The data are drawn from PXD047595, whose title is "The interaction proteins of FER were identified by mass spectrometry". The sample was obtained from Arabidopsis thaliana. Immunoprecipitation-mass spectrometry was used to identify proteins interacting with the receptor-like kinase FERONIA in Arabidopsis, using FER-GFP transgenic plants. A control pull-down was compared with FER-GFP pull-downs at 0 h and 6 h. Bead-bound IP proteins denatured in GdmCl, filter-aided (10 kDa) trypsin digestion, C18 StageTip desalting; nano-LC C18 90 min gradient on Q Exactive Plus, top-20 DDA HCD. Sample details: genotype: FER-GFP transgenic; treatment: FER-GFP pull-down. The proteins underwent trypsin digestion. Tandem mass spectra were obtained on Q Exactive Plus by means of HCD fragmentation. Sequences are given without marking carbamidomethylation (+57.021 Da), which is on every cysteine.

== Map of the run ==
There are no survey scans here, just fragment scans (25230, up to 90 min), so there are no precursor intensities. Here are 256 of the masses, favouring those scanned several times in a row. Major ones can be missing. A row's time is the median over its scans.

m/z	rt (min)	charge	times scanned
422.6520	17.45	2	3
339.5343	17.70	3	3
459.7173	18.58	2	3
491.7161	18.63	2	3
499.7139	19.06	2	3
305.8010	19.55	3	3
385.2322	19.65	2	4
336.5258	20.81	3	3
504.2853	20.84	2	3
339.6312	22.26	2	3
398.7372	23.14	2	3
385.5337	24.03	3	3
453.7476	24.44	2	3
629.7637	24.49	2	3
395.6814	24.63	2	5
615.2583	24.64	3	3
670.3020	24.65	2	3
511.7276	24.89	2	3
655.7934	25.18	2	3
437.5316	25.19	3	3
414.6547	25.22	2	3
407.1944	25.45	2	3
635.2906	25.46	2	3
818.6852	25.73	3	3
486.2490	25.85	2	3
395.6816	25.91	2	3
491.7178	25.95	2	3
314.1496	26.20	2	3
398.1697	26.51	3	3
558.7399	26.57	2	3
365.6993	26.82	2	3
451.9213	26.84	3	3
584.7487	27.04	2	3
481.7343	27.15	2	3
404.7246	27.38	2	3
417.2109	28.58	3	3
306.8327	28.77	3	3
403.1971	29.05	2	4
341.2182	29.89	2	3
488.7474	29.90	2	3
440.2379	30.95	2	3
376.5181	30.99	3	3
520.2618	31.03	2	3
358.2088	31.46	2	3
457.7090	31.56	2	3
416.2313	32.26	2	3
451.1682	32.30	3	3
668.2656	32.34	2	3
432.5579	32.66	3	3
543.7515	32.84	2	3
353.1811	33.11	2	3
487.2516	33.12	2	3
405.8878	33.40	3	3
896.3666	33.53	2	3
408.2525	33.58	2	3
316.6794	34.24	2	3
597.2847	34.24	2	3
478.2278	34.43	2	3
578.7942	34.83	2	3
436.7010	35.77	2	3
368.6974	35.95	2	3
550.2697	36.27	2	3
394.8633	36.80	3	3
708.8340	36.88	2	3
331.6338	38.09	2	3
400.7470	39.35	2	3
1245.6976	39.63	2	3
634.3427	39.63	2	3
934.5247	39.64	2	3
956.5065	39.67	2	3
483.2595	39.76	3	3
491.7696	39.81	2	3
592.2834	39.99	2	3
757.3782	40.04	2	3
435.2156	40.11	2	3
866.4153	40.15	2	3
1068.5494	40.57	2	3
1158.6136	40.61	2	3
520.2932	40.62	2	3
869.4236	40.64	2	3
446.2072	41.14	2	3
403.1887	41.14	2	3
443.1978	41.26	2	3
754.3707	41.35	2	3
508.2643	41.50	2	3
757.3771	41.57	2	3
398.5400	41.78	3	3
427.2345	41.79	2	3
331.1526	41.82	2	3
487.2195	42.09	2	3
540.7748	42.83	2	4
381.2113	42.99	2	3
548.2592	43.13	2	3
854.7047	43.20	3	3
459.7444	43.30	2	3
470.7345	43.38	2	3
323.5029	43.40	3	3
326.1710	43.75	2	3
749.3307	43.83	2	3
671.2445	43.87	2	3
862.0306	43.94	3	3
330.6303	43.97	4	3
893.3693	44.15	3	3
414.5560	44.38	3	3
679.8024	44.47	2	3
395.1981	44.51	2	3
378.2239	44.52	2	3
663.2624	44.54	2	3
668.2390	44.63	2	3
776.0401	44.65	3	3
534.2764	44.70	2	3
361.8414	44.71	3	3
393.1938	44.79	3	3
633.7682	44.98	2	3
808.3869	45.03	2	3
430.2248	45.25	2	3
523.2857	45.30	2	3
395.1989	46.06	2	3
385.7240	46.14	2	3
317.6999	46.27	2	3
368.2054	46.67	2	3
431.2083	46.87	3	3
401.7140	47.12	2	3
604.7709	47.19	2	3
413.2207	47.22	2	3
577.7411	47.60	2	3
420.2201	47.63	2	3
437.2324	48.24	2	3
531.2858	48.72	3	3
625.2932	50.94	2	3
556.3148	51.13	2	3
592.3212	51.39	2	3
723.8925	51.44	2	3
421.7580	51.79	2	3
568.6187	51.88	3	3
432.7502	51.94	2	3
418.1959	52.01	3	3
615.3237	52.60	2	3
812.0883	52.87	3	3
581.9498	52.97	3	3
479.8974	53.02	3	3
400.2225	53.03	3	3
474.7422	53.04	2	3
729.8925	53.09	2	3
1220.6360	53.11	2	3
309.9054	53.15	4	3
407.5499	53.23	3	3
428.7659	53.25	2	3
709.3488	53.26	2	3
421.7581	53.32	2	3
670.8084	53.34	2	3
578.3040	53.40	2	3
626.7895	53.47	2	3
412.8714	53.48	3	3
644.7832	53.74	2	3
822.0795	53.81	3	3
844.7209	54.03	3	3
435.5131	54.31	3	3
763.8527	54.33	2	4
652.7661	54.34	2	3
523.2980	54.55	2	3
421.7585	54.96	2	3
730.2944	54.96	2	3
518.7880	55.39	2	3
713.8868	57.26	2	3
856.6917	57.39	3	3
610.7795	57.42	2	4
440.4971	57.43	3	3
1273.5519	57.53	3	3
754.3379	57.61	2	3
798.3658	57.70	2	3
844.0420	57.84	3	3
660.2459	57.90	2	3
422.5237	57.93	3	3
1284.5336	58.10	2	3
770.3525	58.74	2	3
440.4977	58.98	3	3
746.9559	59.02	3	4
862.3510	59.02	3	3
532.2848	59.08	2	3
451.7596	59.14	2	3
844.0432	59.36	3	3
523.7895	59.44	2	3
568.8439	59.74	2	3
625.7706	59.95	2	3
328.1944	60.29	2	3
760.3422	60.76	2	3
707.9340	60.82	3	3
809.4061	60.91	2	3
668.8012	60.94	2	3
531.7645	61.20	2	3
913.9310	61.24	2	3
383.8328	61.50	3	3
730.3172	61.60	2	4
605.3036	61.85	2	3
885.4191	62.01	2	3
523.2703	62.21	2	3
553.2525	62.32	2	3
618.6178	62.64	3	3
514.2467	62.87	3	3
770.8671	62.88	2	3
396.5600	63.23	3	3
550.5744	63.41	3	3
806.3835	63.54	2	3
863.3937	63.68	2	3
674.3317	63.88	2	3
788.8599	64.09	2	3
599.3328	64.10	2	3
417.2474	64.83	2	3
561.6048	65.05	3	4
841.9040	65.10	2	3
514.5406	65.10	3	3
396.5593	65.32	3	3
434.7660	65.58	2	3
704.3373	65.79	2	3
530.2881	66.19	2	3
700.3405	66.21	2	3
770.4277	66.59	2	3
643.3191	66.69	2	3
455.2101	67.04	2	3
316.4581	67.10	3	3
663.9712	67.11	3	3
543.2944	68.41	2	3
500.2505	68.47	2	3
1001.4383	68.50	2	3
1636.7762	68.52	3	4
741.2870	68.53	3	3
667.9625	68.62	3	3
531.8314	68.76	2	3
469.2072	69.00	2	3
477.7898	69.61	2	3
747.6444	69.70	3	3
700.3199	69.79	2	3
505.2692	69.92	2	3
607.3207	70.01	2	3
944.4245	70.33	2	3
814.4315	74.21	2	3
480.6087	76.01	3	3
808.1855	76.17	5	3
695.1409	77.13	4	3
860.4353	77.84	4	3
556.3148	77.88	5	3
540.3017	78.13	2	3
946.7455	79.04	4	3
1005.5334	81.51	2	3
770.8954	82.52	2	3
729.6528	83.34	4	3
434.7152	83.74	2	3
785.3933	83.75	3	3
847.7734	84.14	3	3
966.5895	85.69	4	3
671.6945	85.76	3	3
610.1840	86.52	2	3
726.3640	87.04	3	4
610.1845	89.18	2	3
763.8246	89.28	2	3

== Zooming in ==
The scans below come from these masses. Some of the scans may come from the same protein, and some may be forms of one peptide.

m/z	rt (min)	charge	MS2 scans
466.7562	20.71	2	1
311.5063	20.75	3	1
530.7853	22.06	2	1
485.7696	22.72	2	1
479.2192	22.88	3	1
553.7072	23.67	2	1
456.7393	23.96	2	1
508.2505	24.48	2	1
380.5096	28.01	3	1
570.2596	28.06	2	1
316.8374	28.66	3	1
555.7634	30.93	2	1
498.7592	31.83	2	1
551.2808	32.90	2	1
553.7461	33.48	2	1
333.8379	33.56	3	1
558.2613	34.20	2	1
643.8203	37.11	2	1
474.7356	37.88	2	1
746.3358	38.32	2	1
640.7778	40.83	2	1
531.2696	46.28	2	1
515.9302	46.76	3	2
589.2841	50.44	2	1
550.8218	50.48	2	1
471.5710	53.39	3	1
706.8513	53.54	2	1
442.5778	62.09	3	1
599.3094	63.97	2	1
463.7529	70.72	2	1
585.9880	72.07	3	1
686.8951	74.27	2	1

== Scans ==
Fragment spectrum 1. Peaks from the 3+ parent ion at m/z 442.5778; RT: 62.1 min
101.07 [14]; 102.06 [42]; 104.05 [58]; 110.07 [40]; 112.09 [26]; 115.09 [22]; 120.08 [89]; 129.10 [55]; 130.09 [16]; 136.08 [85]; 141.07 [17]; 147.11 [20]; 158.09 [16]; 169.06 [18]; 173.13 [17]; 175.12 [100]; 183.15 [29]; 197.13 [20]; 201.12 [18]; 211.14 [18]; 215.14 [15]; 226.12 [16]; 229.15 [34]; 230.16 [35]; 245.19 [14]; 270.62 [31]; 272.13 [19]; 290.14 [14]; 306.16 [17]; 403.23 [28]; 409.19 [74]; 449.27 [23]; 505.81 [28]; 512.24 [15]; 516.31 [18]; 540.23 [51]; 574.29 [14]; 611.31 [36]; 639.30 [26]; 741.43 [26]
Sequence: EGELRPQLLDR
Conf.: secure, 99%
Also possible: nothing close
Source protein: Magnesium-chelatase subunit ChlI-1, chloroplastic (CHLI1, P16127) (or a close relative)
Peak labels: 175.12 = y1, 102.06 = a1, 403.23 = y3, 505.81 = y8++, 112.09 = imm(R-NH3), 741.43 = y6, 449.27 = y7++, 272.13 = y2-H2O, 516.31 = y4, 169.06 = b2-H2O, 158.09 = y1-NH3, 101.07 = imm(Q), 290.14 = y2

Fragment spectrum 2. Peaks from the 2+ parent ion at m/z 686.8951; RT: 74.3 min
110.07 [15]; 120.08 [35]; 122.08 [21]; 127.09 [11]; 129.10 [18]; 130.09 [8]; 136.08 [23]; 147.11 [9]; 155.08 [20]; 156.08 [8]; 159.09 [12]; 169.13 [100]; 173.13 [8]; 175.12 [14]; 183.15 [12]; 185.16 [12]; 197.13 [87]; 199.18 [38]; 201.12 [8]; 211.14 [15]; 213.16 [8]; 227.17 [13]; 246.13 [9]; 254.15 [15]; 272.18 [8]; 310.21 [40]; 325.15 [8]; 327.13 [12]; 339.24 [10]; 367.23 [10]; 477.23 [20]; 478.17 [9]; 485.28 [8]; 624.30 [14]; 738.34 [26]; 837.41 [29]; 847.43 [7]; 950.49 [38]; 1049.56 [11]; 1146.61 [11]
Sequence: ILPVIVNFSQDK
Conf.: secure, 99%
Also possible: nothing close
Source protein: Serine/threonine-protein phosphatase 2A 65 kDa regulatory subunit A beta isoform (PP2AA2, Q38950) (or a close relative)
Peak labels: 310.21 = internal LPV, 950.49 = y8, 199.18 = a2, 120.08 = imm(F), 837.41 = y7, 738.34 = y6, 477.23 = y4, 129.10 = y1-H2O, 624.30 = y5, 227.17 = b2, 1146.61 = y10, 1049.56 = y9, 147.11 = y1, 130.09 = y1-NH3

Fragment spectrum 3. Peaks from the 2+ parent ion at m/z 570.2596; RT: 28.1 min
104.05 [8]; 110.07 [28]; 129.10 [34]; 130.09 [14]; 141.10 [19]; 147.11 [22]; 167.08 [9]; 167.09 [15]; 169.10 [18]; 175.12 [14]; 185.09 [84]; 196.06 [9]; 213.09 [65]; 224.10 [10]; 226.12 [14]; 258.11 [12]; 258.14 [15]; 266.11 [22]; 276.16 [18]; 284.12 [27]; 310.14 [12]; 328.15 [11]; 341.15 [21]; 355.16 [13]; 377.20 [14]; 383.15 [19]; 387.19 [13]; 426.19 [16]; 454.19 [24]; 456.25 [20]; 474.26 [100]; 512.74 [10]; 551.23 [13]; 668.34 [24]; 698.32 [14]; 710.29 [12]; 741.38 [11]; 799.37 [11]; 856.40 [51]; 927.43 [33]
Sequence: DPAGMGHPTEK
Conf.: secure, 99%
Also possible: nothing close
Source protein: ATP sulfurylase 2 (APS2, Q43870) (or a close relative)
Peak labels: 474.26 = y4, 185.09 = a2, 213.09 = b2, 856.40 = y8, 129.10 = y1-H2O, 927.43 = y9, 110.07 = imm(H), 284.12 = b3, 668.34 = y6, 266.11 = b3-H2O, 147.11 = y1, 341.15 = b4, 456.25 = y4-H2O, 141.10 = internal PA-CO, 383.15 = internal GMGH, 276.16 = y2, 169.10 = internal PA, 258.14 = y2-H2O, 377.20 = y3, 226.12 = internal PAG, 130.09 = y1-NH3, 310.14 = internal PTE-H2O, 328.15 = internal PTE, 512.74 = y10++, 104.05 = imm(M)

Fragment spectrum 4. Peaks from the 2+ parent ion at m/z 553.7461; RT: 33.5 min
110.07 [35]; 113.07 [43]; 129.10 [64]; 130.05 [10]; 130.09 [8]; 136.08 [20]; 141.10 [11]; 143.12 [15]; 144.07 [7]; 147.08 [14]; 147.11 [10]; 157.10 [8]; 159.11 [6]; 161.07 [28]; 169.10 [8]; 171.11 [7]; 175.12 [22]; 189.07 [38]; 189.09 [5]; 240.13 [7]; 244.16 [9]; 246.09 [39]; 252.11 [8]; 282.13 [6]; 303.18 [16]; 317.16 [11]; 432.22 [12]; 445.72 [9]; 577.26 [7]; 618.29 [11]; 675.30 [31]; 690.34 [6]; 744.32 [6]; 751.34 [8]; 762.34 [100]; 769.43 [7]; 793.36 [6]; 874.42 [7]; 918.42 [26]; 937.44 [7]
Sequence: GMGVSGGEEGAR
Conf.: secure, 99%
Also possible: nothing close
Source protein: 6-phosphogluconate dehydrogenase, decarboxylating 2 (PGD2, Q9FWA3) (or a close relative)
Peak labels: 762.34 = y8, 129.10 = internal GV-CO, 246.09 = b3, 189.07 = b2, 675.30 = y7, 161.07 = a2, 918.42 = y10, 175.12 = y1, 303.18 = y3, 432.22 = y4, 618.29 = y6, 157.10 = internal GV, 744.32 = y8-H2O

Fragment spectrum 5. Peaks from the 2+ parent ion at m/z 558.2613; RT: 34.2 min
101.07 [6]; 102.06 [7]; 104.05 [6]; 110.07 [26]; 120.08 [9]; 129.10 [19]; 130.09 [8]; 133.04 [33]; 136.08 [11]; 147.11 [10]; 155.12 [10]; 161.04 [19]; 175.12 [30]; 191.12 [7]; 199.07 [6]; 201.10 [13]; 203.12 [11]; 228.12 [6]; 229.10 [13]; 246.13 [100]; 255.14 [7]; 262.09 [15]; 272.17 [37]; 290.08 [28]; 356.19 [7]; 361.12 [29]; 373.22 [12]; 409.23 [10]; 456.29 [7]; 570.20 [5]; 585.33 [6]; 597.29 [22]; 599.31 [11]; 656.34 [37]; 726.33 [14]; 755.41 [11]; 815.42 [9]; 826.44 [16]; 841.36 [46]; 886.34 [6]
Sequence: CEAVGPEPTR
Conf.: secure, 98%
Also possible: nothing close
Source protein: Serine/threonine-protein phosphatase 2A 65 kDa regulatory subunit A beta isoform (PP2AA2, Q38950) (or a close relative)
Peak labels: 656.34 = y6, 133.04 = a1, 175.12 = y1, 361.12 = b3, 290.08 = b2, 826.44 = y8, 262.09 = a2, 373.22 = y3, 755.41 = y7, 599.31 = y5, 102.06 = imm(E), 356.19 = y3-NH3

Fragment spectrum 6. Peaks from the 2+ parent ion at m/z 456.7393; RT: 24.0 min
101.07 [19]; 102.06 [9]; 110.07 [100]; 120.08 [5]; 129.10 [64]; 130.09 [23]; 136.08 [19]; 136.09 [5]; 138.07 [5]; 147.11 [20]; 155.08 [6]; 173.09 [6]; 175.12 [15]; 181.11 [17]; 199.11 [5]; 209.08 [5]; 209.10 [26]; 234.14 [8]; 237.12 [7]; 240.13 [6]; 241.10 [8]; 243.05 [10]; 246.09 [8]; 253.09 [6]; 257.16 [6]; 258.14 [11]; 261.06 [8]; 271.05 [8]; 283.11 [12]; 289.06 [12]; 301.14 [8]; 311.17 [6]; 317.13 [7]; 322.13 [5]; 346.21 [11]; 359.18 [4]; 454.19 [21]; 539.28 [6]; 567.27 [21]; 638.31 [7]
Sequence: HAMNIAQK
Conf.: secure, 99%
Also possible: nothing close
Source protein: AT5g35440/MOK9_2 (NOT10, Q93ZI7)
Peak labels: 110.07 = imm(H), 129.10 = y1-H2O, 209.10 = b2, 130.09 = y1-NH3, 454.19 = b4, 567.27 = b5, 147.11 = y1, 101.07 = imm(Q), 181.11 = a2, 258.14 = y2-NH3, 346.21 = y3, 246.09 = internal MN, 638.31 = b6, 317.13 = internal AMN, 257.16 = y2-H2O, 539.28 = a5, 322.13 = b3-H2O, 359.18 = internal MNI

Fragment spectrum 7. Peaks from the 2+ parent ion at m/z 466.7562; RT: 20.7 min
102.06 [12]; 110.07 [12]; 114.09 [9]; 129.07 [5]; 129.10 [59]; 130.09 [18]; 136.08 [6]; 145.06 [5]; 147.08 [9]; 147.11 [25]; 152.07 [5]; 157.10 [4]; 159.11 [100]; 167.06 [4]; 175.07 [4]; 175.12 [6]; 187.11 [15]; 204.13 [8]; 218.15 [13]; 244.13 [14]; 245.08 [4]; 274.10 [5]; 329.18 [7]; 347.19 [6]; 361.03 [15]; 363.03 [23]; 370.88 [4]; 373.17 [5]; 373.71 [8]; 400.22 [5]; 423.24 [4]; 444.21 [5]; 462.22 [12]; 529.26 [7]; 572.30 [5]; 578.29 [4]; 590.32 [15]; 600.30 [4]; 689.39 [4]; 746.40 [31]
Sequence: SVGVKDEAK
Conf.: secure, 99%
Also possible: nothing close
Source protein: Long chain acyl-CoA synthetase 4 (LACS4, Q9T0A0)
Peak labels: 159.11 = a2, 129.10 = y1-H2O, 746.40 = y7, 147.11 = y1, 130.09 = y1-NH3, 187.11 = b2, 590.32 = y5, 244.13 = b3, 218.15 = y2, 462.22 = y4, 102.06 = imm(E), 373.71 = y7++, 329.18 = y3-H2O, 347.19 = y3, 400.22 = internal GVKD, 373.17 = internal KDE, 444.21 = y4-H2O, 572.30 = y5-H2O, 245.08 = internal DE, 423.24 = y8++, 689.39 = y6, 157.10 = internal VG

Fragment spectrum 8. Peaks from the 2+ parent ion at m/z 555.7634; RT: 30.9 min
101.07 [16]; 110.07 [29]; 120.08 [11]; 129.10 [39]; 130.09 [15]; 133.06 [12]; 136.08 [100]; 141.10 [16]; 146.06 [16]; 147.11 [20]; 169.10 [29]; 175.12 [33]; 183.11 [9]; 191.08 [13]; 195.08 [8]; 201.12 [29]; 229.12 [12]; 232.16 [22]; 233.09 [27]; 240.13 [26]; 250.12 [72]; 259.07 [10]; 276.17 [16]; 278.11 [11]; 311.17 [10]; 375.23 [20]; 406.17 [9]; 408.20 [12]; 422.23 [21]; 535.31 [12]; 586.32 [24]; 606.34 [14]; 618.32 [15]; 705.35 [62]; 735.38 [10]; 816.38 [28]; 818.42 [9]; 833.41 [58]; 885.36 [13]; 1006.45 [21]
Sequence: NYQSNEVTR
Conf.: secure, 99%
Also possible: nothing close
Source protein: Cysteine-rich receptor-like protein kinase 11 (CRK11, Q9ZP16) (or a close relative)
Peak labels: 136.08 = imm(Y), 250.12 = a2, 705.35 = y6, 833.41 = y7, 175.12 = y1, 201.12 = internal VT, 816.38 = y7-NH3, 375.23 = y3, 276.17 = y2, 101.07 = imm(Q), 618.32 = y5, 229.12 = internal EV, 408.20 = y7-H2O++, 278.11 = b2, 183.11 = internal VT-H2O, 406.17 = b3

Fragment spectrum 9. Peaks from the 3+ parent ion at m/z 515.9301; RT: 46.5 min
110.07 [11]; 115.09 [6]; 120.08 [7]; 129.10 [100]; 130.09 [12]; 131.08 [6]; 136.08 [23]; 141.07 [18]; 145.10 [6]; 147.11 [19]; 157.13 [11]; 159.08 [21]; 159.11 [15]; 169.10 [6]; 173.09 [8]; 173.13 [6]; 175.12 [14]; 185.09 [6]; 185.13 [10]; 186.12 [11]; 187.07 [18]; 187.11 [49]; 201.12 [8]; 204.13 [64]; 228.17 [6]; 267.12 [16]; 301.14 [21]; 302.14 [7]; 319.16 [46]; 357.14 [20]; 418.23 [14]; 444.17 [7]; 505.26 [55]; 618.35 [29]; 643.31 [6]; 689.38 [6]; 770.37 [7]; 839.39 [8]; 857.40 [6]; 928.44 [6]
Sequence: ADVKPSGDSALSVDGK
Conf.: secure, 99%
Also possible: nothing close
Source protein: Glyceraldehyde-3-phosphate dehydrogenase GAPA2, chloroplastic (GAPA2, Q9LPW0)
Peak labels: 129.10 = y1-H2O, 204.13 = y2, 505.26 = y5, 187.11 = y2-NH3, 319.16 = y3, 618.35 = y6, 159.08 = a2, 357.14 = internal PSGD, 147.11 = y1, 187.07 = b2, 418.23 = y4, 130.09 = y1-NH3, 186.12 = y2-H2O, 157.13 = internal AL-CO, 185.13 = internal AL, 201.12 = internal LS, 839.39 = b9-H2O, 302.14 = y3-NH3, 444.17 = internal PSGDS, 770.37 = b8, 173.13 = internal LS-CO, 228.17 = internal VK, 689.38 = y7, 857.40 = b9, 928.44 = b10, 185.09 = internal PS

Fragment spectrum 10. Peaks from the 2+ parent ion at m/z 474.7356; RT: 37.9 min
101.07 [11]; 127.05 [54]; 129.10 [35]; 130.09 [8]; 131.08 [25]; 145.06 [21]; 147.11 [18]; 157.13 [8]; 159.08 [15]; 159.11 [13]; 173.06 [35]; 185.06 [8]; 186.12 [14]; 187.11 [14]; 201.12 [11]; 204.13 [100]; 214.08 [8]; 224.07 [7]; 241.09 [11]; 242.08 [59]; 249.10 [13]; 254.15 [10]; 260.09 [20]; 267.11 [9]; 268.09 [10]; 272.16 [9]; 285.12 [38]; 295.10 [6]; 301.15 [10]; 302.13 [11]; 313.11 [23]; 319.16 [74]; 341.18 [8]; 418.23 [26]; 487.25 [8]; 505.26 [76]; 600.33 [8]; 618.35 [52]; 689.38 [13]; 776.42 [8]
Relative to scan 9, this peptide measures about 597.31 Da lighter. Recurring here: that scan's y1, y2, y3, y4, y5, y6 and y7. Shifted by that mass: scan 9's b8 to 173.06 (b2 here), b9 to 260.09 (b3 here).
Sequence: GDSALSVDGK
Conf.: secure, 99%
Also possible: nothing close
Source protein: Glyceraldehyde-3-phosphate dehydrogenase GAPA2, chloroplastic (GAPA2, Q9LPW0)
Peak labels: 204.13 = y2, 505.26 = y5, 319.16 = y3, 242.08 = b3-H2O, 618.35 = y6, 129.10 = y1-H2O, 173.06 = b2, 418.23 = y4, 131.08 = internal SA-CO, 313.11 = b4-H2O, 145.06 = a2, 260.09 = b3, 147.11 = y1, 159.08 = internal SA, 186.12 = y2-H2O, 187.11 = y2-NH3, 689.38 = y7, 302.13 = y3-NH3, 201.12 = internal LS, 254.15 = internal SAL-H2O, 301.15 = y3-H2O, 272.16 = internal SAL, 130.09 = y1-NH3, 776.42 = y8, 600.33 = y6-H2O, 487.25 = y5-H2O

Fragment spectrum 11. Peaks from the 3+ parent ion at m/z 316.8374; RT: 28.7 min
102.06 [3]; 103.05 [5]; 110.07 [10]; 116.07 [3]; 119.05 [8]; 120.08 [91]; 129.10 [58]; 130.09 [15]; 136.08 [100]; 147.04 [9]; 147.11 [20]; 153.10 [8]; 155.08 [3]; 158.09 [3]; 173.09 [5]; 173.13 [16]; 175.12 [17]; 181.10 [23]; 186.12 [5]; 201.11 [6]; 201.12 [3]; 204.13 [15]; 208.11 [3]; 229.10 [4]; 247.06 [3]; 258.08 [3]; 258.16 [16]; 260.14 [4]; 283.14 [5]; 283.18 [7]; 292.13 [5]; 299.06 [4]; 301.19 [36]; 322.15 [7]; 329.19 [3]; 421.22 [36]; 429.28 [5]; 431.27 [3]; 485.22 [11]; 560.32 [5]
Sequence: YQPMKPGK
Conf.: secure, 99%
Also possible: nothing close
Source protein: Small ribosomal subunit protein uS10z/uS10x (RPS20A, P49200)
Peak labels: 136.08 = imm(Y), 129.10 = y1-H2O, 301.19 = y3, 147.11 = y1, 130.09 = y1-NH3, 204.13 = y2, 283.18 = y3-H2O, 429.28 = y4, 560.32 = y5, 292.13 = b2, 186.12 = y2-H2O, 329.19 = y6++

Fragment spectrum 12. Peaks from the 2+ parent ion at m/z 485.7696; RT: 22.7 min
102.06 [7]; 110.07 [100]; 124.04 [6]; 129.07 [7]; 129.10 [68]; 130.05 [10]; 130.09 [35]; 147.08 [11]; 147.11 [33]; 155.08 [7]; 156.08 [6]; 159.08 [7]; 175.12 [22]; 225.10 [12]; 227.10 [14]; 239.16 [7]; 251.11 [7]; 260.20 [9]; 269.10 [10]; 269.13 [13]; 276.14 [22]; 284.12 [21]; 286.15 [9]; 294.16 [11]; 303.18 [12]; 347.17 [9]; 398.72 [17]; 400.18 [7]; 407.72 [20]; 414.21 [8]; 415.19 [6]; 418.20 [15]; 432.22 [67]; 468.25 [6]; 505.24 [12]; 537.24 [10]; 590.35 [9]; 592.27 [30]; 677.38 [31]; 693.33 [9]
Sequence: GVHSGTATLK
Conf.: secure, 99%
Also possible: nothing close
Source protein: Tryptophan synthase beta chain 1, chloroplastic (TSB1, P14671) (or a close relative)
Peak labels: 110.07 = imm(H), 129.10 = a2, 130.09 = y1-NH3, 147.11 = y1, 677.38 = y7, 276.14 = b3-H2O, 407.72 = y8++, 398.72 = y8-H2O++, 225.10 = internal HS, 294.16 = b3, 260.20 = y2, 347.17 = b8-H2O++, 693.33 = b8-H2O, 590.35 = y6, 159.08 = internal GT

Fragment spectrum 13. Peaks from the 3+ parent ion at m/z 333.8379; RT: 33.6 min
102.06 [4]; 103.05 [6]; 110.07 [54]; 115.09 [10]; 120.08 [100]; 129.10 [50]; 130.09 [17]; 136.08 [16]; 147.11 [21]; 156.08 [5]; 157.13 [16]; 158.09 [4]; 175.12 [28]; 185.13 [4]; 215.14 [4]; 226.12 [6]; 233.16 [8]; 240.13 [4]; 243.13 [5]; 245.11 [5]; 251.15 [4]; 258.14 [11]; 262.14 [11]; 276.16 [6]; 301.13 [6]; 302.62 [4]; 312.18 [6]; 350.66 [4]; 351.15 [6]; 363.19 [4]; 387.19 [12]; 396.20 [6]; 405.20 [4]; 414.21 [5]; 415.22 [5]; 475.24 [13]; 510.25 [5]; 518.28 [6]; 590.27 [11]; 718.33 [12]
Sequence: LAPQDYHR
Conf.: secure, 99%
Also possible: nothing close
Source protein: Phosphatidylserine decarboxylase proenzyme 2 (PSD2, A0A7G2F3P2) (or a close relative)
Peak labels: 110.07 = imm(H), 175.12 = y1, 136.08 = imm(Y), 157.13 = a2, 475.24 = y3, 718.33 = y5, 590.27 = y4, 312.18 = y2, 351.15 = y5-NH3++, 350.66 = y5-H2O++, 185.13 = b2, 158.09 = y1-NH3

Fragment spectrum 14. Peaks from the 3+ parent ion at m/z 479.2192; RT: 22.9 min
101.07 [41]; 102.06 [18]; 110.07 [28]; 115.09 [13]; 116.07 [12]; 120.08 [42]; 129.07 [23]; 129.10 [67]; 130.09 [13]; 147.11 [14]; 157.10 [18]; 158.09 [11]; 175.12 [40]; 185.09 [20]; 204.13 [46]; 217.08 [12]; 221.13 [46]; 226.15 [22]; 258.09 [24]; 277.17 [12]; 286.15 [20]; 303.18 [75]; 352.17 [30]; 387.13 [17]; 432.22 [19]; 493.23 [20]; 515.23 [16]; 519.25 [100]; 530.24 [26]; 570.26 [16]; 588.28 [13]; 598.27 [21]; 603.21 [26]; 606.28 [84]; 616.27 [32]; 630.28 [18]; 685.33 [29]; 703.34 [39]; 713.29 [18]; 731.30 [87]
Sequence: GATFGEDKHSSDGK
Conf.: probable, 90%
Also possible: nothing close
Source protein: Oligouridylate-binding protein 1A (UBP1A, Q9SYG4)
Peak labels: 129.10 = y1-H2O, 204.13 = y2, 120.08 = imm(F), 101.07 = a2, 110.07 = imm(H), 530.24 = y10++, 129.07 = b2, 493.23 = y5, 630.28 = y6, 102.06 = imm(E), 147.11 = y1, 130.09 = y1-NH3

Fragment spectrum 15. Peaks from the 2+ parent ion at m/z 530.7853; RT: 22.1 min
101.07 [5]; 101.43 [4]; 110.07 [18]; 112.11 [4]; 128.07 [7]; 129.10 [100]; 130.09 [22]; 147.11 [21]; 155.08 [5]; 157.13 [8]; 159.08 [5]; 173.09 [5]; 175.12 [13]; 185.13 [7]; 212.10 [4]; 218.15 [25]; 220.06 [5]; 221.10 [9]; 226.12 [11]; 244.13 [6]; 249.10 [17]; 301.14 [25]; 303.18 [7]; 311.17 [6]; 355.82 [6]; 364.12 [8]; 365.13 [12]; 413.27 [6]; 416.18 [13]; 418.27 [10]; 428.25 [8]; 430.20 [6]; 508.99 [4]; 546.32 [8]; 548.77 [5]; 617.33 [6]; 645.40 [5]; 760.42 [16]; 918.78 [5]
Sequence: GDKDVQTVAK
Conf.: secure, 99%
Also possible: nothing close
Source protein: Tryptophan synthase beta chain 1, chloroplastic (TSB1, P14671)
Peak labels: 129.10 = y1-H2O, 218.15 = y2, 130.09 = y1-NH3, 147.11 = y1, 760.42 = y7, 416.18 = b4, 418.27 = y4, 546.32 = y5, 428.25 = internal VQTV, 645.40 = y6, 101.07 = imm(Q)

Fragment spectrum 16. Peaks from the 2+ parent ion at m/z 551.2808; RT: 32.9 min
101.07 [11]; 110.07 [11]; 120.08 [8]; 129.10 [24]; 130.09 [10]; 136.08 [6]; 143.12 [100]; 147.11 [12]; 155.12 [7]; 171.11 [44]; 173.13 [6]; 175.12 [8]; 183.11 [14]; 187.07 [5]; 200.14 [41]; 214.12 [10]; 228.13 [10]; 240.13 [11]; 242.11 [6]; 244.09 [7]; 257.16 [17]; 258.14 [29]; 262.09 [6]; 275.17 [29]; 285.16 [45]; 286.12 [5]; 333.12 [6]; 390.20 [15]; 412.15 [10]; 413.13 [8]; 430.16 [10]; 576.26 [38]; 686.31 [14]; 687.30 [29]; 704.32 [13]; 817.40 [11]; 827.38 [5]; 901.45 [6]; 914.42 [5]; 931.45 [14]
Sequence: AVNIQGEDQK
Conf.: secure, 99%
Also possible: nothing close
Source protein: Fructose-1,6-bisphosphatase 1, chloroplastic (CFBP1, P25851)
Peak labels: 143.12 = a2, 285.16 = b3, 171.11 = b2, 200.14 = internal NI-CO, 576.26 = y5, 275.17 = y2, 687.30 = y6-NH3, 258.14 = y2-NH3, 129.10 = y1-H2O, 257.16 = a3, 390.20 = y3, 686.31 = y6-H2O, 931.45 = y8, 704.32 = y6, 147.11 = y1, 817.40 = y7, 101.07 = imm(Q), 430.16 = internal QGED, 130.09 = y1-NH3, 228.13 = internal NI, 214.12 = internal VN, 244.09 = internal DQ, 914.42 = y8-NH3, 187.07 = internal GE

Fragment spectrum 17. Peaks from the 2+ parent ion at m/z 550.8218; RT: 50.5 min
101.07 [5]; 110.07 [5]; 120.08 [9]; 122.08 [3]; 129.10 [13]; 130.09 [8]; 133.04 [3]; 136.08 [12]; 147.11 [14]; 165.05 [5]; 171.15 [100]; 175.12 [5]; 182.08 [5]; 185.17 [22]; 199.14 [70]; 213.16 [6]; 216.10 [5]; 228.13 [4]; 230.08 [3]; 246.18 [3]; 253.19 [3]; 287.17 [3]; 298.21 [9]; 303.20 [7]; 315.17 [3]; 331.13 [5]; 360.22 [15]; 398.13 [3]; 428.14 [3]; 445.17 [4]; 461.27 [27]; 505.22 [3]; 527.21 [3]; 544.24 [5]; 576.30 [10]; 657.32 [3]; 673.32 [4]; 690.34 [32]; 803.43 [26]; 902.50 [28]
Sequence: VVVINDTGGVK
Conf.: secure, 99%
Also possible: nothing close
Source protein: Glyceraldehyde-3-phosphate dehydrogenase GAPA2, chloroplastic (GAPA2, Q9LPW0)
Peak labels: 171.15 = a2, 199.14 = b2, 690.34 = y7, 902.50 = y9, 461.27 = y5, 803.43 = y8, 185.17 = internal VI-CO, 360.22 = y4, 147.11 = y1, 129.10 = y1-H2O, 576.30 = y6, 298.21 = b3, 130.09 = y1-NH3, 303.20 = y3, 213.16 = internal VI, 331.13 = internal NDT, 216.10 = internal TGG, 673.32 = y7-NH3, 228.13 = internal IN, 315.17 = internal TGGV, 230.08 = internal ND, 246.18 = y2

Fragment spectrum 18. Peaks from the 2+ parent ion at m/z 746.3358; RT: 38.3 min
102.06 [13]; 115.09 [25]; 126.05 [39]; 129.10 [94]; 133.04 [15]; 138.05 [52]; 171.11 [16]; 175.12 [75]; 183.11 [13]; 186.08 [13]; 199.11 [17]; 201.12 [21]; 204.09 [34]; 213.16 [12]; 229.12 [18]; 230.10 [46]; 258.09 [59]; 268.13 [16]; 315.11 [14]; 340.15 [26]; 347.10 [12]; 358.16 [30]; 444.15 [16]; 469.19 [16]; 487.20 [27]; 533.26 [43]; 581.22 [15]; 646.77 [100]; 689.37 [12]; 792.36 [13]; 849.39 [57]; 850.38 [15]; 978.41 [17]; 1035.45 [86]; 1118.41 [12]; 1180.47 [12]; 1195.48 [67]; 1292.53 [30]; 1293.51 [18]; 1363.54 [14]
Sequence: KAPCGEGTNTWDR
Conf.: secure, 99%
Also possible: nothing close
Source protein: Small ribosomal subunit protein uS10z/uS10x (RPS20A, P49200) (or a close relative)
Peak labels: 646.77 = y11++, 1035.45 = y9, 175.12 = y1, 1195.48 = y10, 849.39 = y7, 1292.53 = y11, 978.41 = y8, 444.15 = internal PCGE, 133.04 = imm(C(cam)), 315.11 = internal PCG, 183.11 = b2-NH3, 102.06 = imm(E), 792.36 = y6, 347.10 = internal CGE

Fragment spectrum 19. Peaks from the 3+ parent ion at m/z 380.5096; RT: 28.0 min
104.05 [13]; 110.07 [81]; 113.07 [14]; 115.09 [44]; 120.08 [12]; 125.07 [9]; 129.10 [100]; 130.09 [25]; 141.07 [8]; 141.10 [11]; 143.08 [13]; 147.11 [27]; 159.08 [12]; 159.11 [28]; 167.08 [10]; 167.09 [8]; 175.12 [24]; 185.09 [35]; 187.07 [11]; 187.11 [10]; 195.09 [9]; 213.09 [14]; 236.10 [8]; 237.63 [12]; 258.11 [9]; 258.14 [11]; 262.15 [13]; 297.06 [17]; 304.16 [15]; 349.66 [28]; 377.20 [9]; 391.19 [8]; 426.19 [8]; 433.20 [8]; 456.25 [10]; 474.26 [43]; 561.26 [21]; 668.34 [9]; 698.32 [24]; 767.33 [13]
Same neutral mass as scan 3, in a different charge state and at about the same time. The peaks in common include scan 3's b2, y1, y3, y4 and y6.
Sequence: DPAGMGHPTEK
Conf.: secure, 99%
Also possible: nothing close
Source protein: ATP sulfurylase 2 (APS2, Q43870) (or a close relative)
Peak labels: 129.10 = y1-H2O, 110.07 = imm(H), 474.26 = y4, 185.09 = a2, 147.11 = y1, 130.09 = y1-NH3, 213.09 = b2, 104.05 = imm(M), 237.63 = y4++, 258.14 = y2-H2O, 456.25 = y4-H2O, 668.34 = y6, 377.20 = y3, 391.19 = y7-H2O++
Probably mixed in: AADALHQEER/3 at m/z 380.52, with 143.08 = b2, 175.12 = y1, 258.11 = b3, 304.16 = y2, 433.20 = y3, 561.26 = y4, 698.32 = y5

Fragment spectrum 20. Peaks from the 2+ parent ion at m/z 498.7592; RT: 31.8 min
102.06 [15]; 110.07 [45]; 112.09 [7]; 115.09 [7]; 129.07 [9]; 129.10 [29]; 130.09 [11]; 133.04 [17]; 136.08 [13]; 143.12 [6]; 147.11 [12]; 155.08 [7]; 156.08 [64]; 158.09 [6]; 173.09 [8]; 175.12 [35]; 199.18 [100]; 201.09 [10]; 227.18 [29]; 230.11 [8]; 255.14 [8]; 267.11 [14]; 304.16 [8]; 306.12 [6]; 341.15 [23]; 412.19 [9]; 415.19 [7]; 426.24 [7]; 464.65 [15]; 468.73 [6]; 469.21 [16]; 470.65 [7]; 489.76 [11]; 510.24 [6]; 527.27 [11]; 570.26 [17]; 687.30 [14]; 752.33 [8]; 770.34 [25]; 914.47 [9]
Sequence: IIAETGAGQH
Conf.: secure, 99%
Also possible: nothing close
Source protein: Tryptophan synthase beta chain 1, chloroplastic (TSB1, P14671) (or a close relative)
Peak labels: 199.18 = a2, 156.08 = y1, 110.07 = imm(H), 227.18 = b2, 770.34 = y8, 341.15 = y3, 570.26 = y6, 469.21 = y5, 102.06 = imm(E), 267.11 = y2-NH3, 489.76 = p-H2O++, 201.09 = internal AE, 129.07 = internal GA, 412.19 = y4, 752.33 = y8-H2O, 173.09 = internal AE-CO, 230.11 = internal TGA

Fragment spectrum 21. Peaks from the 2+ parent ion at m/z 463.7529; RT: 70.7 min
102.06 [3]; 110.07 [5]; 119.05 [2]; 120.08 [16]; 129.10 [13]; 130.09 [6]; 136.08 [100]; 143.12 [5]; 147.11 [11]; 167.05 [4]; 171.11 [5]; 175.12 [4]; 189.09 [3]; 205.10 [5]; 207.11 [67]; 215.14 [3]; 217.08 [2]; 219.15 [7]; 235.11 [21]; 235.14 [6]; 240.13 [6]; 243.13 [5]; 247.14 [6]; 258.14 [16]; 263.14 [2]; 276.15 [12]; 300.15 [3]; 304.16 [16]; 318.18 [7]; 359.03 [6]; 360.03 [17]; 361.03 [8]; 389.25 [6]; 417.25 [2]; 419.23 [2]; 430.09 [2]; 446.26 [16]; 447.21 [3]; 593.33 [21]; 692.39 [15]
Sequence: AYVFGLEK
Conf.: secure, 99%
Also possible: nothing close
Source protein: Histone deacetylase 14, chloroplastic (HDA14, Q941D6)
Peak labels: 136.08 = imm(Y), 207.11 = a2, 235.11 = b2, 593.33 = y5, 446.26 = y4, 304.16 = internal VFG, 258.14 = y2-H2O, 120.08 = imm(F), 692.39 = y6, 129.10 = y1-H2O, 276.15 = y2, 147.11 = y1, 219.15 = internal VF-CO, 318.18 = internal FGL, 247.14 = internal VF, 130.09 = y1-NH3, 235.14 = internal YV-CO, 143.12 = internal GL-CO, 171.11 = internal GL, 205.10 = internal FG, 243.13 = internal LE, 215.14 = internal LE-CO, 102.06 = imm(E), 300.15 = internal GLE, 419.23 = y7-H2O++, 417.25 = internal VFGL, 263.14 = internal YV

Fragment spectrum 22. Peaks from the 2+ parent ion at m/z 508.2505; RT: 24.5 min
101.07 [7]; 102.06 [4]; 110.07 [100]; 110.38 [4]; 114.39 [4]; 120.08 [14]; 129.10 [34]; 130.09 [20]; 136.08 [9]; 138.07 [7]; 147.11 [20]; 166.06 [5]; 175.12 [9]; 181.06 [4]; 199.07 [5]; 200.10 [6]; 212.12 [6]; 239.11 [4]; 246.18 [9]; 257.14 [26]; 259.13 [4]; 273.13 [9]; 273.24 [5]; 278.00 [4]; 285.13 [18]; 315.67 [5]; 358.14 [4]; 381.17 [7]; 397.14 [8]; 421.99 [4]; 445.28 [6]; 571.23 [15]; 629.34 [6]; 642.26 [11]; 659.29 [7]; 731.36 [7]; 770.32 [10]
Sequence: HFNGDAQVK
Conf.: secure, 99%
Also possible: nothing close
Source protein: Fasciclin-like arabinogalactan protein 16 (FLA16, Q8RWC5) (or a close relative)
Peak labels: 110.07 = imm(H), 129.10 = y1-H2O, 257.14 = a2, 130.09 = y1-NH3, 147.11 = y1, 285.13 = b2, 571.23 = b5, 120.08 = imm(F), 642.26 = b6, 770.32 = b7, 246.18 = y2, 101.07 = imm(Q), 731.36 = y7, 381.17 = b3-H2O, 200.10 = internal AQ, 445.28 = y4

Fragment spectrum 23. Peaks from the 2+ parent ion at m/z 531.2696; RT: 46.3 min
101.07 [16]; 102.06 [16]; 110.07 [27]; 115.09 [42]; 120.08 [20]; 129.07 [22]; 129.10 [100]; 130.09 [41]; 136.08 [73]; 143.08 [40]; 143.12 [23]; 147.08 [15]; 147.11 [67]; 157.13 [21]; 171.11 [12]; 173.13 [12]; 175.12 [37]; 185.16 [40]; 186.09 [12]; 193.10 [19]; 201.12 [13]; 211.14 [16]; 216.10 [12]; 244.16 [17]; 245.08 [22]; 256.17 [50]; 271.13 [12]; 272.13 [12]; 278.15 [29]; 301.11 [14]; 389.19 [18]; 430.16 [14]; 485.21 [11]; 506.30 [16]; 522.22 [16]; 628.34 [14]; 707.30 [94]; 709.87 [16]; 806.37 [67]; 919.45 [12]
Sequence: AAIVGQDEMK
Conf.: secure, 99%
Also possible: nothing close
Source protein: Magnesium-chelatase subunit ChlI-1, chloroplastic (CHLI1, P16127) (or a close relative)
Peak labels: 129.10 = y1-H2O, 707.30 = y6, 806.37 = y7, 147.11 = y1, 256.17 = b3, 115.09 = a2, 130.09 = y1-NH3, 143.08 = b2, 278.15 = y2, 245.08 = internal DE, 389.19 = y3-H2O, 101.07 = imm(Q), 102.06 = imm(E), 522.22 = y4, 430.16 = internal GQDE, 919.45 = y8, 186.09 = internal GQ

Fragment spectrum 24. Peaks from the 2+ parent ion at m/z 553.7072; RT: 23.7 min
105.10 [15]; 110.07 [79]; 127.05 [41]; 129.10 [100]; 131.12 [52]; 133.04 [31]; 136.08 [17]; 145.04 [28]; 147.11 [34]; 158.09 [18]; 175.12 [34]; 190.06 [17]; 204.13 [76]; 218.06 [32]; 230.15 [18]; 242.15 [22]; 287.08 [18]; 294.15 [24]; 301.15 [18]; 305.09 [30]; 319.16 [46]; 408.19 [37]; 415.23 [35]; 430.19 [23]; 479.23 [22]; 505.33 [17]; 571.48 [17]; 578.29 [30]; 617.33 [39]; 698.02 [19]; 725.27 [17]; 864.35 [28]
Sequence: CGSCYANM[+15.9949]K
Conf.: secure, 99%
Also possible: nothing close
Source protein: Gibberellin-regulated protein 14 (GASA14, Q9LFR3)
Peak labels: 129.10 = y1-H2O, 408.19 = y3, 415.23 = y4-CH4SO, 147.11 = y1, 218.06 = b2, 133.04 = a1, 578.29 = y5-CH4SO, 305.09 = b3, 294.15 = y2, 479.23 = y4, 287.08 = b3-H2O, 230.15 = y2-CH4SO, 136.08 = imm(Y), 190.06 = a2

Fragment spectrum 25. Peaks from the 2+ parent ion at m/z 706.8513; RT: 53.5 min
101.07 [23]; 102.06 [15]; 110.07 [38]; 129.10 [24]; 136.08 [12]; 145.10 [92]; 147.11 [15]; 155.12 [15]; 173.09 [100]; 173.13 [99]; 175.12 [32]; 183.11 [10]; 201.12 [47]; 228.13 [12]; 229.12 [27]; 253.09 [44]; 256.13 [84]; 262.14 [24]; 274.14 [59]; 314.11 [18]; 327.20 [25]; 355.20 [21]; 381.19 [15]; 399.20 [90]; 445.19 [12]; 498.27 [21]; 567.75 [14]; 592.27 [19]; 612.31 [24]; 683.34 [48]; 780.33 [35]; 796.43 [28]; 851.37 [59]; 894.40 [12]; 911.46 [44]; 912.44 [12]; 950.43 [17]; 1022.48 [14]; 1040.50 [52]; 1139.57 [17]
Sequence: TATVEDIANVHDK
Conf.: secure, 99%
Also possible: nothing close
Source protein: Histone deacetylase 14, chloroplastic (HDA14, Q941D6)
Peak labels: 173.09 = b2, 173.13 = internal TV-CO, 145.10 = a2, 399.20 = y3, 256.13 = b3-H2O, 274.14 = b3, 1040.50 = y9, 683.34 = y6, 201.12 = internal TV, 911.46 = y8, 253.09 = internal HD, 110.07 = imm(H), 796.43 = y7, 229.12 = internal VE, 612.31 = y5, 129.10 = y1-H2O, 262.14 = y2, 355.20 = b4-H2O, 498.27 = y4, 1139.57 = y10, 381.19 = y3-H2O, 147.11 = y1, 102.06 = imm(E), 445.19 = internal TVED, 183.11 = internal TV-H2O

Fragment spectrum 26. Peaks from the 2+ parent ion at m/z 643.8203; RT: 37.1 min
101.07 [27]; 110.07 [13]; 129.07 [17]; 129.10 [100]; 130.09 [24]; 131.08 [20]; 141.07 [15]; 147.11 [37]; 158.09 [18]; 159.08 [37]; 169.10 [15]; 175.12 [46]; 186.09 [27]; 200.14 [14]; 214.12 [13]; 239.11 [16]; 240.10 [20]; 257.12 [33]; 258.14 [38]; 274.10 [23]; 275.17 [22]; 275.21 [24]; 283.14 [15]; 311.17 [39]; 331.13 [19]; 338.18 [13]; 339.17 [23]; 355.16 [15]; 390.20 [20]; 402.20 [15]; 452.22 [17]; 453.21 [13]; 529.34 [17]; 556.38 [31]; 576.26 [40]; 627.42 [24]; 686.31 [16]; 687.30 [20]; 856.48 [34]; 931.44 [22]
Relative to scan 16, this peptide measures about 185.08 Da heavier. The peaks in common include that scan's y1, y2, y3, y5 and y8.
Sequence: QGAVNIQGEDQK
Conf.: secure, 99%
Also possible: nothing close
Source protein: Fructose-1,6-bisphosphatase 1, chloroplastic (CFBP1, P25851)
Peak labels: 129.10 = y1-H2O, 576.26 = y5, 258.14 = y2-NH3, 147.11 = y1, 257.12 = b3, 101.07 = a1, 186.09 = b2, 130.09 = y1-NH3, 339.17 = b4-NH3, 275.17 = y2, 931.44 = y8, 687.30 = y6-NH3, 240.10 = b3-NH3, 390.20 = y3, 158.09 = a2, 452.22 = b5-H2O, 129.07 = internal GA, 686.31 = y6-H2O, 239.11 = b3-H2O, 453.21 = b5-NH3, 214.12 = internal VN, 338.18 = b4-H2O

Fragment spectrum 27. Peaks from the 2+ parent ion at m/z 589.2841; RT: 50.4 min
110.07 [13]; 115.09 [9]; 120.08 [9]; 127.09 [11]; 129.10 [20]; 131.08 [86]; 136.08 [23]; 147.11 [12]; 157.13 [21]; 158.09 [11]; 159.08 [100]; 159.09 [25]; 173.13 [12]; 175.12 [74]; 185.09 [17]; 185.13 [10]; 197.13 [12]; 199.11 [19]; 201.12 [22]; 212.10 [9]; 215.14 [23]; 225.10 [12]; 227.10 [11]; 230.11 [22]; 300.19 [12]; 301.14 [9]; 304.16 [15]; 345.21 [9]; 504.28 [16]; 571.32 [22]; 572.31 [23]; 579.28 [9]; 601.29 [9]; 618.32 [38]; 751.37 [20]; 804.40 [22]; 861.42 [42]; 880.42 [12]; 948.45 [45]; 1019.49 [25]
Sequence: SAASGWNTVER
Conf.: secure, 99%
Also possible: nothing close
Source protein: Magnesium-chelatase subunit ChlI-1, chloroplastic (CHLI1, P16127) (or a close relative)
Peak labels: 159.08 = b2, 131.08 = a2, 175.12 = y1, 948.45 = y8, 861.42 = y7, 618.32 = y5, 1019.49 = y9, 159.09 = imm(W), 804.40 = y6, 201.12 = internal TV, 230.11 = b3, 504.28 = y4, 304.16 = y2, 173.13 = internal TV-CO, 158.09 = y1-NH3, 212.10 = b3-H2O, 601.29 = y5-NH3

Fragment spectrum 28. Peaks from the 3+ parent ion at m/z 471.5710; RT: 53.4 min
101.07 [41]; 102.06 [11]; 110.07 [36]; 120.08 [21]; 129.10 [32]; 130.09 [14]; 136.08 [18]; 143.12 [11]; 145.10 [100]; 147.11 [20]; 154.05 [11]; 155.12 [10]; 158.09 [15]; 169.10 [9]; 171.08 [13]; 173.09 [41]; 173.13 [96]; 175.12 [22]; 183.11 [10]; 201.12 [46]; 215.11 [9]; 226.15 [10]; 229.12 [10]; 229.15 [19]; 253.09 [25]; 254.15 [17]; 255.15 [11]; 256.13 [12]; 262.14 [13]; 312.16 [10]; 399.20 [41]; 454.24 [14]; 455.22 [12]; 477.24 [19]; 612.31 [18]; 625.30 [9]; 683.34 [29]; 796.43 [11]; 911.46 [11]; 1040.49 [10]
The same neutral mass as scan 25, in a different charge state and at about the same time. Shared peaks include that scan's y1, y2, y3, y5, y6, y7, y8 and y9.
Sequence: TATVEDIANVHDK
Conf.: secure, 99%
Also possible: nothing close
Source protein: Histone deacetylase 14, chloroplastic (HDA14, Q941D6)
Peak labels: 145.10 = a2, 173.13 = internal TV-CO, 201.12 = internal TV, 173.09 = b2, 399.20 = y3, 110.07 = imm(H), 129.10 = y1-H2O, 683.34 = y6, 253.09 = internal HD, 147.11 = y1, 612.31 = y5, 130.09 = y1-NH3, 262.14 = y2, 256.13 = b3-H2O, 796.43 = y7, 102.06 = imm(E), 911.46 = y8, 229.12 = internal VE, 183.11 = internal TV-H2O, 1040.49 = y9

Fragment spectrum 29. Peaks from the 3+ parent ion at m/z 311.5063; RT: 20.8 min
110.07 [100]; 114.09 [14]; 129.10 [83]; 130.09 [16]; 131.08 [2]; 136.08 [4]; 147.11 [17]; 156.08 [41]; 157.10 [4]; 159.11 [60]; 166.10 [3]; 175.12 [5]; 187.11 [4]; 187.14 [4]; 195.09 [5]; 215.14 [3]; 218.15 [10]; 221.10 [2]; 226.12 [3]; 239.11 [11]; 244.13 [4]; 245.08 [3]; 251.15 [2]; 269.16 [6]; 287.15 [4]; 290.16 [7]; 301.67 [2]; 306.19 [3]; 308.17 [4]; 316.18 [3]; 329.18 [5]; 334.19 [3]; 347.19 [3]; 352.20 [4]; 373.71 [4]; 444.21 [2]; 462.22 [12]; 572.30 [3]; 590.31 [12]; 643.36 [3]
Same neutral mass as scan 7, in a different charge state and at about the same time. Recurring here: scan 7's b2, b3, y1, y2, y3, y4, y5 and y7++.
Sequence: SVGVKDEAK
Conf.: secure, 99%
Also possible: nothing close
Source protein: Long chain acyl-CoA synthetase 4 (LACS4, Q9T0A0)
Peak labels: 129.10 = y1-H2O, 159.11 = a2, 147.11 = y1, 130.09 = y1-NH3, 462.22 = y4, 590.31 = y5, 218.15 = y2, 329.18 = y3-H2O, 373.71 = y7++, 244.13 = b3, 187.11 = b2, 287.15 = y5-NH3++, 226.12 = b3-H2O, 347.19 = y3, 572.30 = y5-H2O, 444.21 = y4-H2O

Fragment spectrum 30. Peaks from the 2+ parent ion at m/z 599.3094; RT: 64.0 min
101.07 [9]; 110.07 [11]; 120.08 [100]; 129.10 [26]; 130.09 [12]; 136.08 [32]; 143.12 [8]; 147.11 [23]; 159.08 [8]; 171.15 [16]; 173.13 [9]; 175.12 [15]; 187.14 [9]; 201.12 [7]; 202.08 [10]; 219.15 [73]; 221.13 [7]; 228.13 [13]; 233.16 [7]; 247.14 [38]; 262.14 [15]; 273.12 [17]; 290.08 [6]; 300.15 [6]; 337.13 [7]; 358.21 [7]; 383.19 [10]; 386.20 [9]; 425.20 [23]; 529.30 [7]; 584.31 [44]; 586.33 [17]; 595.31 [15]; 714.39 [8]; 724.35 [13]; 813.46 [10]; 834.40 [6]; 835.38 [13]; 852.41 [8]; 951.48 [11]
Sequence: VFVQEGIYDK
Conf.: secure, 99%
Also possible: nothing close
Source protein: Aldehyde dehydrogenase family 2 member C4 (ALDH2C4, Q56YU0)
Peak labels: 120.08 = imm(F), 219.15 = a2, 247.14 = b2, 136.08 = imm(Y), 129.10 = y1-H2O, 147.11 = y1, 425.20 = y3, 595.31 = y5, 262.14 = y2, 835.38 = y7-NH3, 228.13 = internal VQ, 724.35 = y6, 130.09 = y1-NH3, 951.48 = y8, 101.07 = imm(Q), 852.41 = y7, 834.40 = y7-H2O, 300.15 = internal EGI

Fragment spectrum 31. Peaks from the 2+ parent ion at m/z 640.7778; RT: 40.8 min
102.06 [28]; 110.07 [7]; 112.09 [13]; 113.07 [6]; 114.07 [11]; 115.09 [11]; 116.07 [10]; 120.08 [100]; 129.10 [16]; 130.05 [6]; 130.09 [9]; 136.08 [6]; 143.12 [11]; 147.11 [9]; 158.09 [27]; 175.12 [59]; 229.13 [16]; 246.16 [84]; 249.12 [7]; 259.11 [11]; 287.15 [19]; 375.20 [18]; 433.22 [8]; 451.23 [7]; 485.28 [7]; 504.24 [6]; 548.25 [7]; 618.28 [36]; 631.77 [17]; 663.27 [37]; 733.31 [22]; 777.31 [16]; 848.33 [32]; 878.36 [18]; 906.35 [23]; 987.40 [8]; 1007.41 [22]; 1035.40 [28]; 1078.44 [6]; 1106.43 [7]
Sequence: [+42.0106]-SFRDDNEEAR
Conf.: secure, 99%
Also possible: nothing close
Source protein: Sugar transporter ERD6-like 6 (At1g75220, Q9FRL3)
Peak labels: 120.08 = imm(F), 246.16 = y2, 175.12 = y1, 663.27 = b5, 618.28 = y5, 848.33 = y7, 102.06 = a1, 1035.40 = b8, 158.09 = y1-NH3, 906.35 = b7, 1007.41 = a8, 733.31 = y6, 375.20 = y3, 878.36 = a7, 631.77 = p-H2O++, 229.13 = y2-NH3, 777.31 = b6, 112.09 = imm(R-NH3), 259.11 = b2-H2O, 433.22 = b3, 249.12 = a2, 548.25 = b4, 1106.43 = b9, 130.05 = b1, 1078.44 = a9, 504.24 = y4

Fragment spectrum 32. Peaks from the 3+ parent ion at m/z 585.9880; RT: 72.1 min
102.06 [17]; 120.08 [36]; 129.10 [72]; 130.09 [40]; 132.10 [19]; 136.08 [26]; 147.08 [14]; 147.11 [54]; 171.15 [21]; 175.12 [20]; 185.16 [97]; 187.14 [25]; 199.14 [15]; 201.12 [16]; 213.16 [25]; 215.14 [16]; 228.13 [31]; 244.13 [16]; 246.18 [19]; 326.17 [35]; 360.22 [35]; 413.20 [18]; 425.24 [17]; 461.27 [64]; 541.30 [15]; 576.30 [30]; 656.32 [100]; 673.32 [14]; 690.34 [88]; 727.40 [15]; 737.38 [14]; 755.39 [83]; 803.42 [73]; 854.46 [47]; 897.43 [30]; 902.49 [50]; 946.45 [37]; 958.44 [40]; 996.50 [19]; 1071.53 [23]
Compared with scan 17, this peptide measures about 655.31 Da heavier. Recurring here: that scan's y1, y2, y4, y5, y6, y7, y8 and y9. Shifted by that mass: that scan's b2 to 854.46 (b8 here).
Sequence: KDSPLDVVVINDTGGVK
Conf.: secure, 99%
Also possible: nothing close
Source protein: Glyceraldehyde-3-phosphate dehydrogenase GAPA2, chloroplastic (GAPA2, Q9LPW0)
Peak labels: 656.32 = b6, 185.16 = internal VI-CO, 690.34 = y7, 755.39 = b7, 803.42 = y8, 129.10 = y1-H2O, 461.27 = y5, 147.11 = y1, 902.49 = y9, 854.46 = b8, 130.09 = y1-NH3, 326.17 = internal PLD, 360.22 = y4, 228.13 = internal IN, 576.30 = y6, 213.16 = internal VI, 171.15 = internal VV-CO, 246.18 = y2, 413.20 = internal DSPL, 425.24 = internal PLDV, 244.13 = b2, 541.30 = b5, 199.14 = internal VV, 727.40 = a7, 673.32 = y7-NH3, 737.38 = b7-H2O

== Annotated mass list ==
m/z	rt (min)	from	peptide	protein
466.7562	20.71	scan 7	SVGVKDEAK	LACS4
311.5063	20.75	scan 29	SVGVKDEAK	LACS4
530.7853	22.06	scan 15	GDKDVQTVAK	TSB1
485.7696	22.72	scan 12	GVHSGTATLK	TSB1 (or a close relative)
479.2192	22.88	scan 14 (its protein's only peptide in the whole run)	GATFGEDKHSSDGK	UBP1A (rests on one peptide)
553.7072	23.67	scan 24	CGSCYANM[+15.9949]K	GASA14
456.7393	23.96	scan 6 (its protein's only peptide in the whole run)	HAMNIAQK	NOT10 (rests on one peptide)
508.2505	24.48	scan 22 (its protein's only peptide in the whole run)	HFNGDAQVK	FLA16 (or a close relative) (rests on one peptide)
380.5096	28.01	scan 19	DPAGMGHPTEK	APS2 (or a close relative)
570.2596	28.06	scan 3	DPAGMGHPTEK	APS2 (or a close relative)
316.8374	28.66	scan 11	YQPMKPGK	RPS20A
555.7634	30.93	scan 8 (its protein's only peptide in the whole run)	NYQSNEVTR	CRK11 (or a close relative) (rests on one peptide)
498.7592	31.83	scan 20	IIAETGAGQH	TSB1 (or a close relative)
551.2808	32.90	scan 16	AVNIQGEDQK	CFBP1
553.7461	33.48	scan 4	GMGVSGGEEGAR	PGD2 (or a close relative)
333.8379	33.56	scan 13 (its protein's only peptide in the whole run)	LAPQDYHR	PSD2 (or a close relative) (rests on one peptide)
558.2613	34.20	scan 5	CEAVGPEPTR	PP2AA2 (or a close relative)
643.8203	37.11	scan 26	QGAVNIQGEDQK	CFBP1
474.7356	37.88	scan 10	GDSALSVDGK	GAPA2
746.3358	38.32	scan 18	KAPCGEGTNTWDR	RPS20A (or a close relative)
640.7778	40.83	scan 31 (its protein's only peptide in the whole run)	[+42.0106]-SFRDDNEEAR	At1g75220 (rests on one peptide)
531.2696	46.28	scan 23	AAIVGQDEMK	CHLI1 (or a close relative)
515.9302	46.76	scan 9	ADVKPSGDSALSVDGK	GAPA2
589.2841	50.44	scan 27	SAASGWNTVER	CHLI1 (or a close relative)
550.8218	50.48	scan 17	VVVINDTGGVK	GAPA2
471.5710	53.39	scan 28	TATVEDIANVHDK	HDA14
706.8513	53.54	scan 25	TATVEDIANVHDK	HDA14
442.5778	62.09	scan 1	EGELRPQLLDR	CHLI1 (or a close relative)
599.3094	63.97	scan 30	VFVQEGIYDK	ALDH2C4
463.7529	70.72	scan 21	AYVFGLEK	HDA14
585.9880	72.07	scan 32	KDSPLDVVVINDTGGVK	GAPA2
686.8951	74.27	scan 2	ILPVIVNFSQDK	PP2AA2 (or a close relative)

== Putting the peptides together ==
- Scans 1, 23 and 27: 3 peptides of Magnesium-chelatase subunit ChlI-1, chloroplastic (CHLI1, P16127). These scans cover residues 91-100, 241-251 and 272-282 of its 424 residues. Each could also come from a close relative.
- Scans 2 and 5: 2 peptides of Serine/threonine-protein phosphatase 2A 65 kDa regulatory subunit A beta isoform (PP2AA2, Q38950). These scans cover residues 242-253 and 269-278 of its 587 residues. Each could also come from a close relative.
- Scans 9, 10, 17 and 32: 4 peptides of Glyceraldehyde-3-phosphate dehydrogenase GAPA2, chloroplastic (GAPA2, Q9LPW0). These scans cover residues 87-103 and 120-135 of its 399 residues.
- Scans 11 and 18: 2 peptides of Small ribosomal subunit protein uS10z/uS10x (RPS20A, P49200). These scans cover residues 5-12 and 72-84 of its 124 residues. 1 of the peptides could also come from a close relative.
- Scans 12, 15 and 20: 3 peptides of Tryptophan synthase beta chain 1, chloroplastic (TSB1, P14671). These scans cover residues 184-193, 236-245 and 457-466 of its 470 residues. 2 of the peptides could also come from a close relative.
- Scans 16 and 26: 2 peptides of Fructose-1,6-bisphosphatase 1, chloroplastic (CFBP1, P25851). These scans cover residues 130-141 of its 417 residues.
- Scans 21, 25 and 28: 2 peptides of Histone deacetylase 14, chloroplastic (HDA14, Q941D6). These scans cover residues 116-136 of its 423 residues.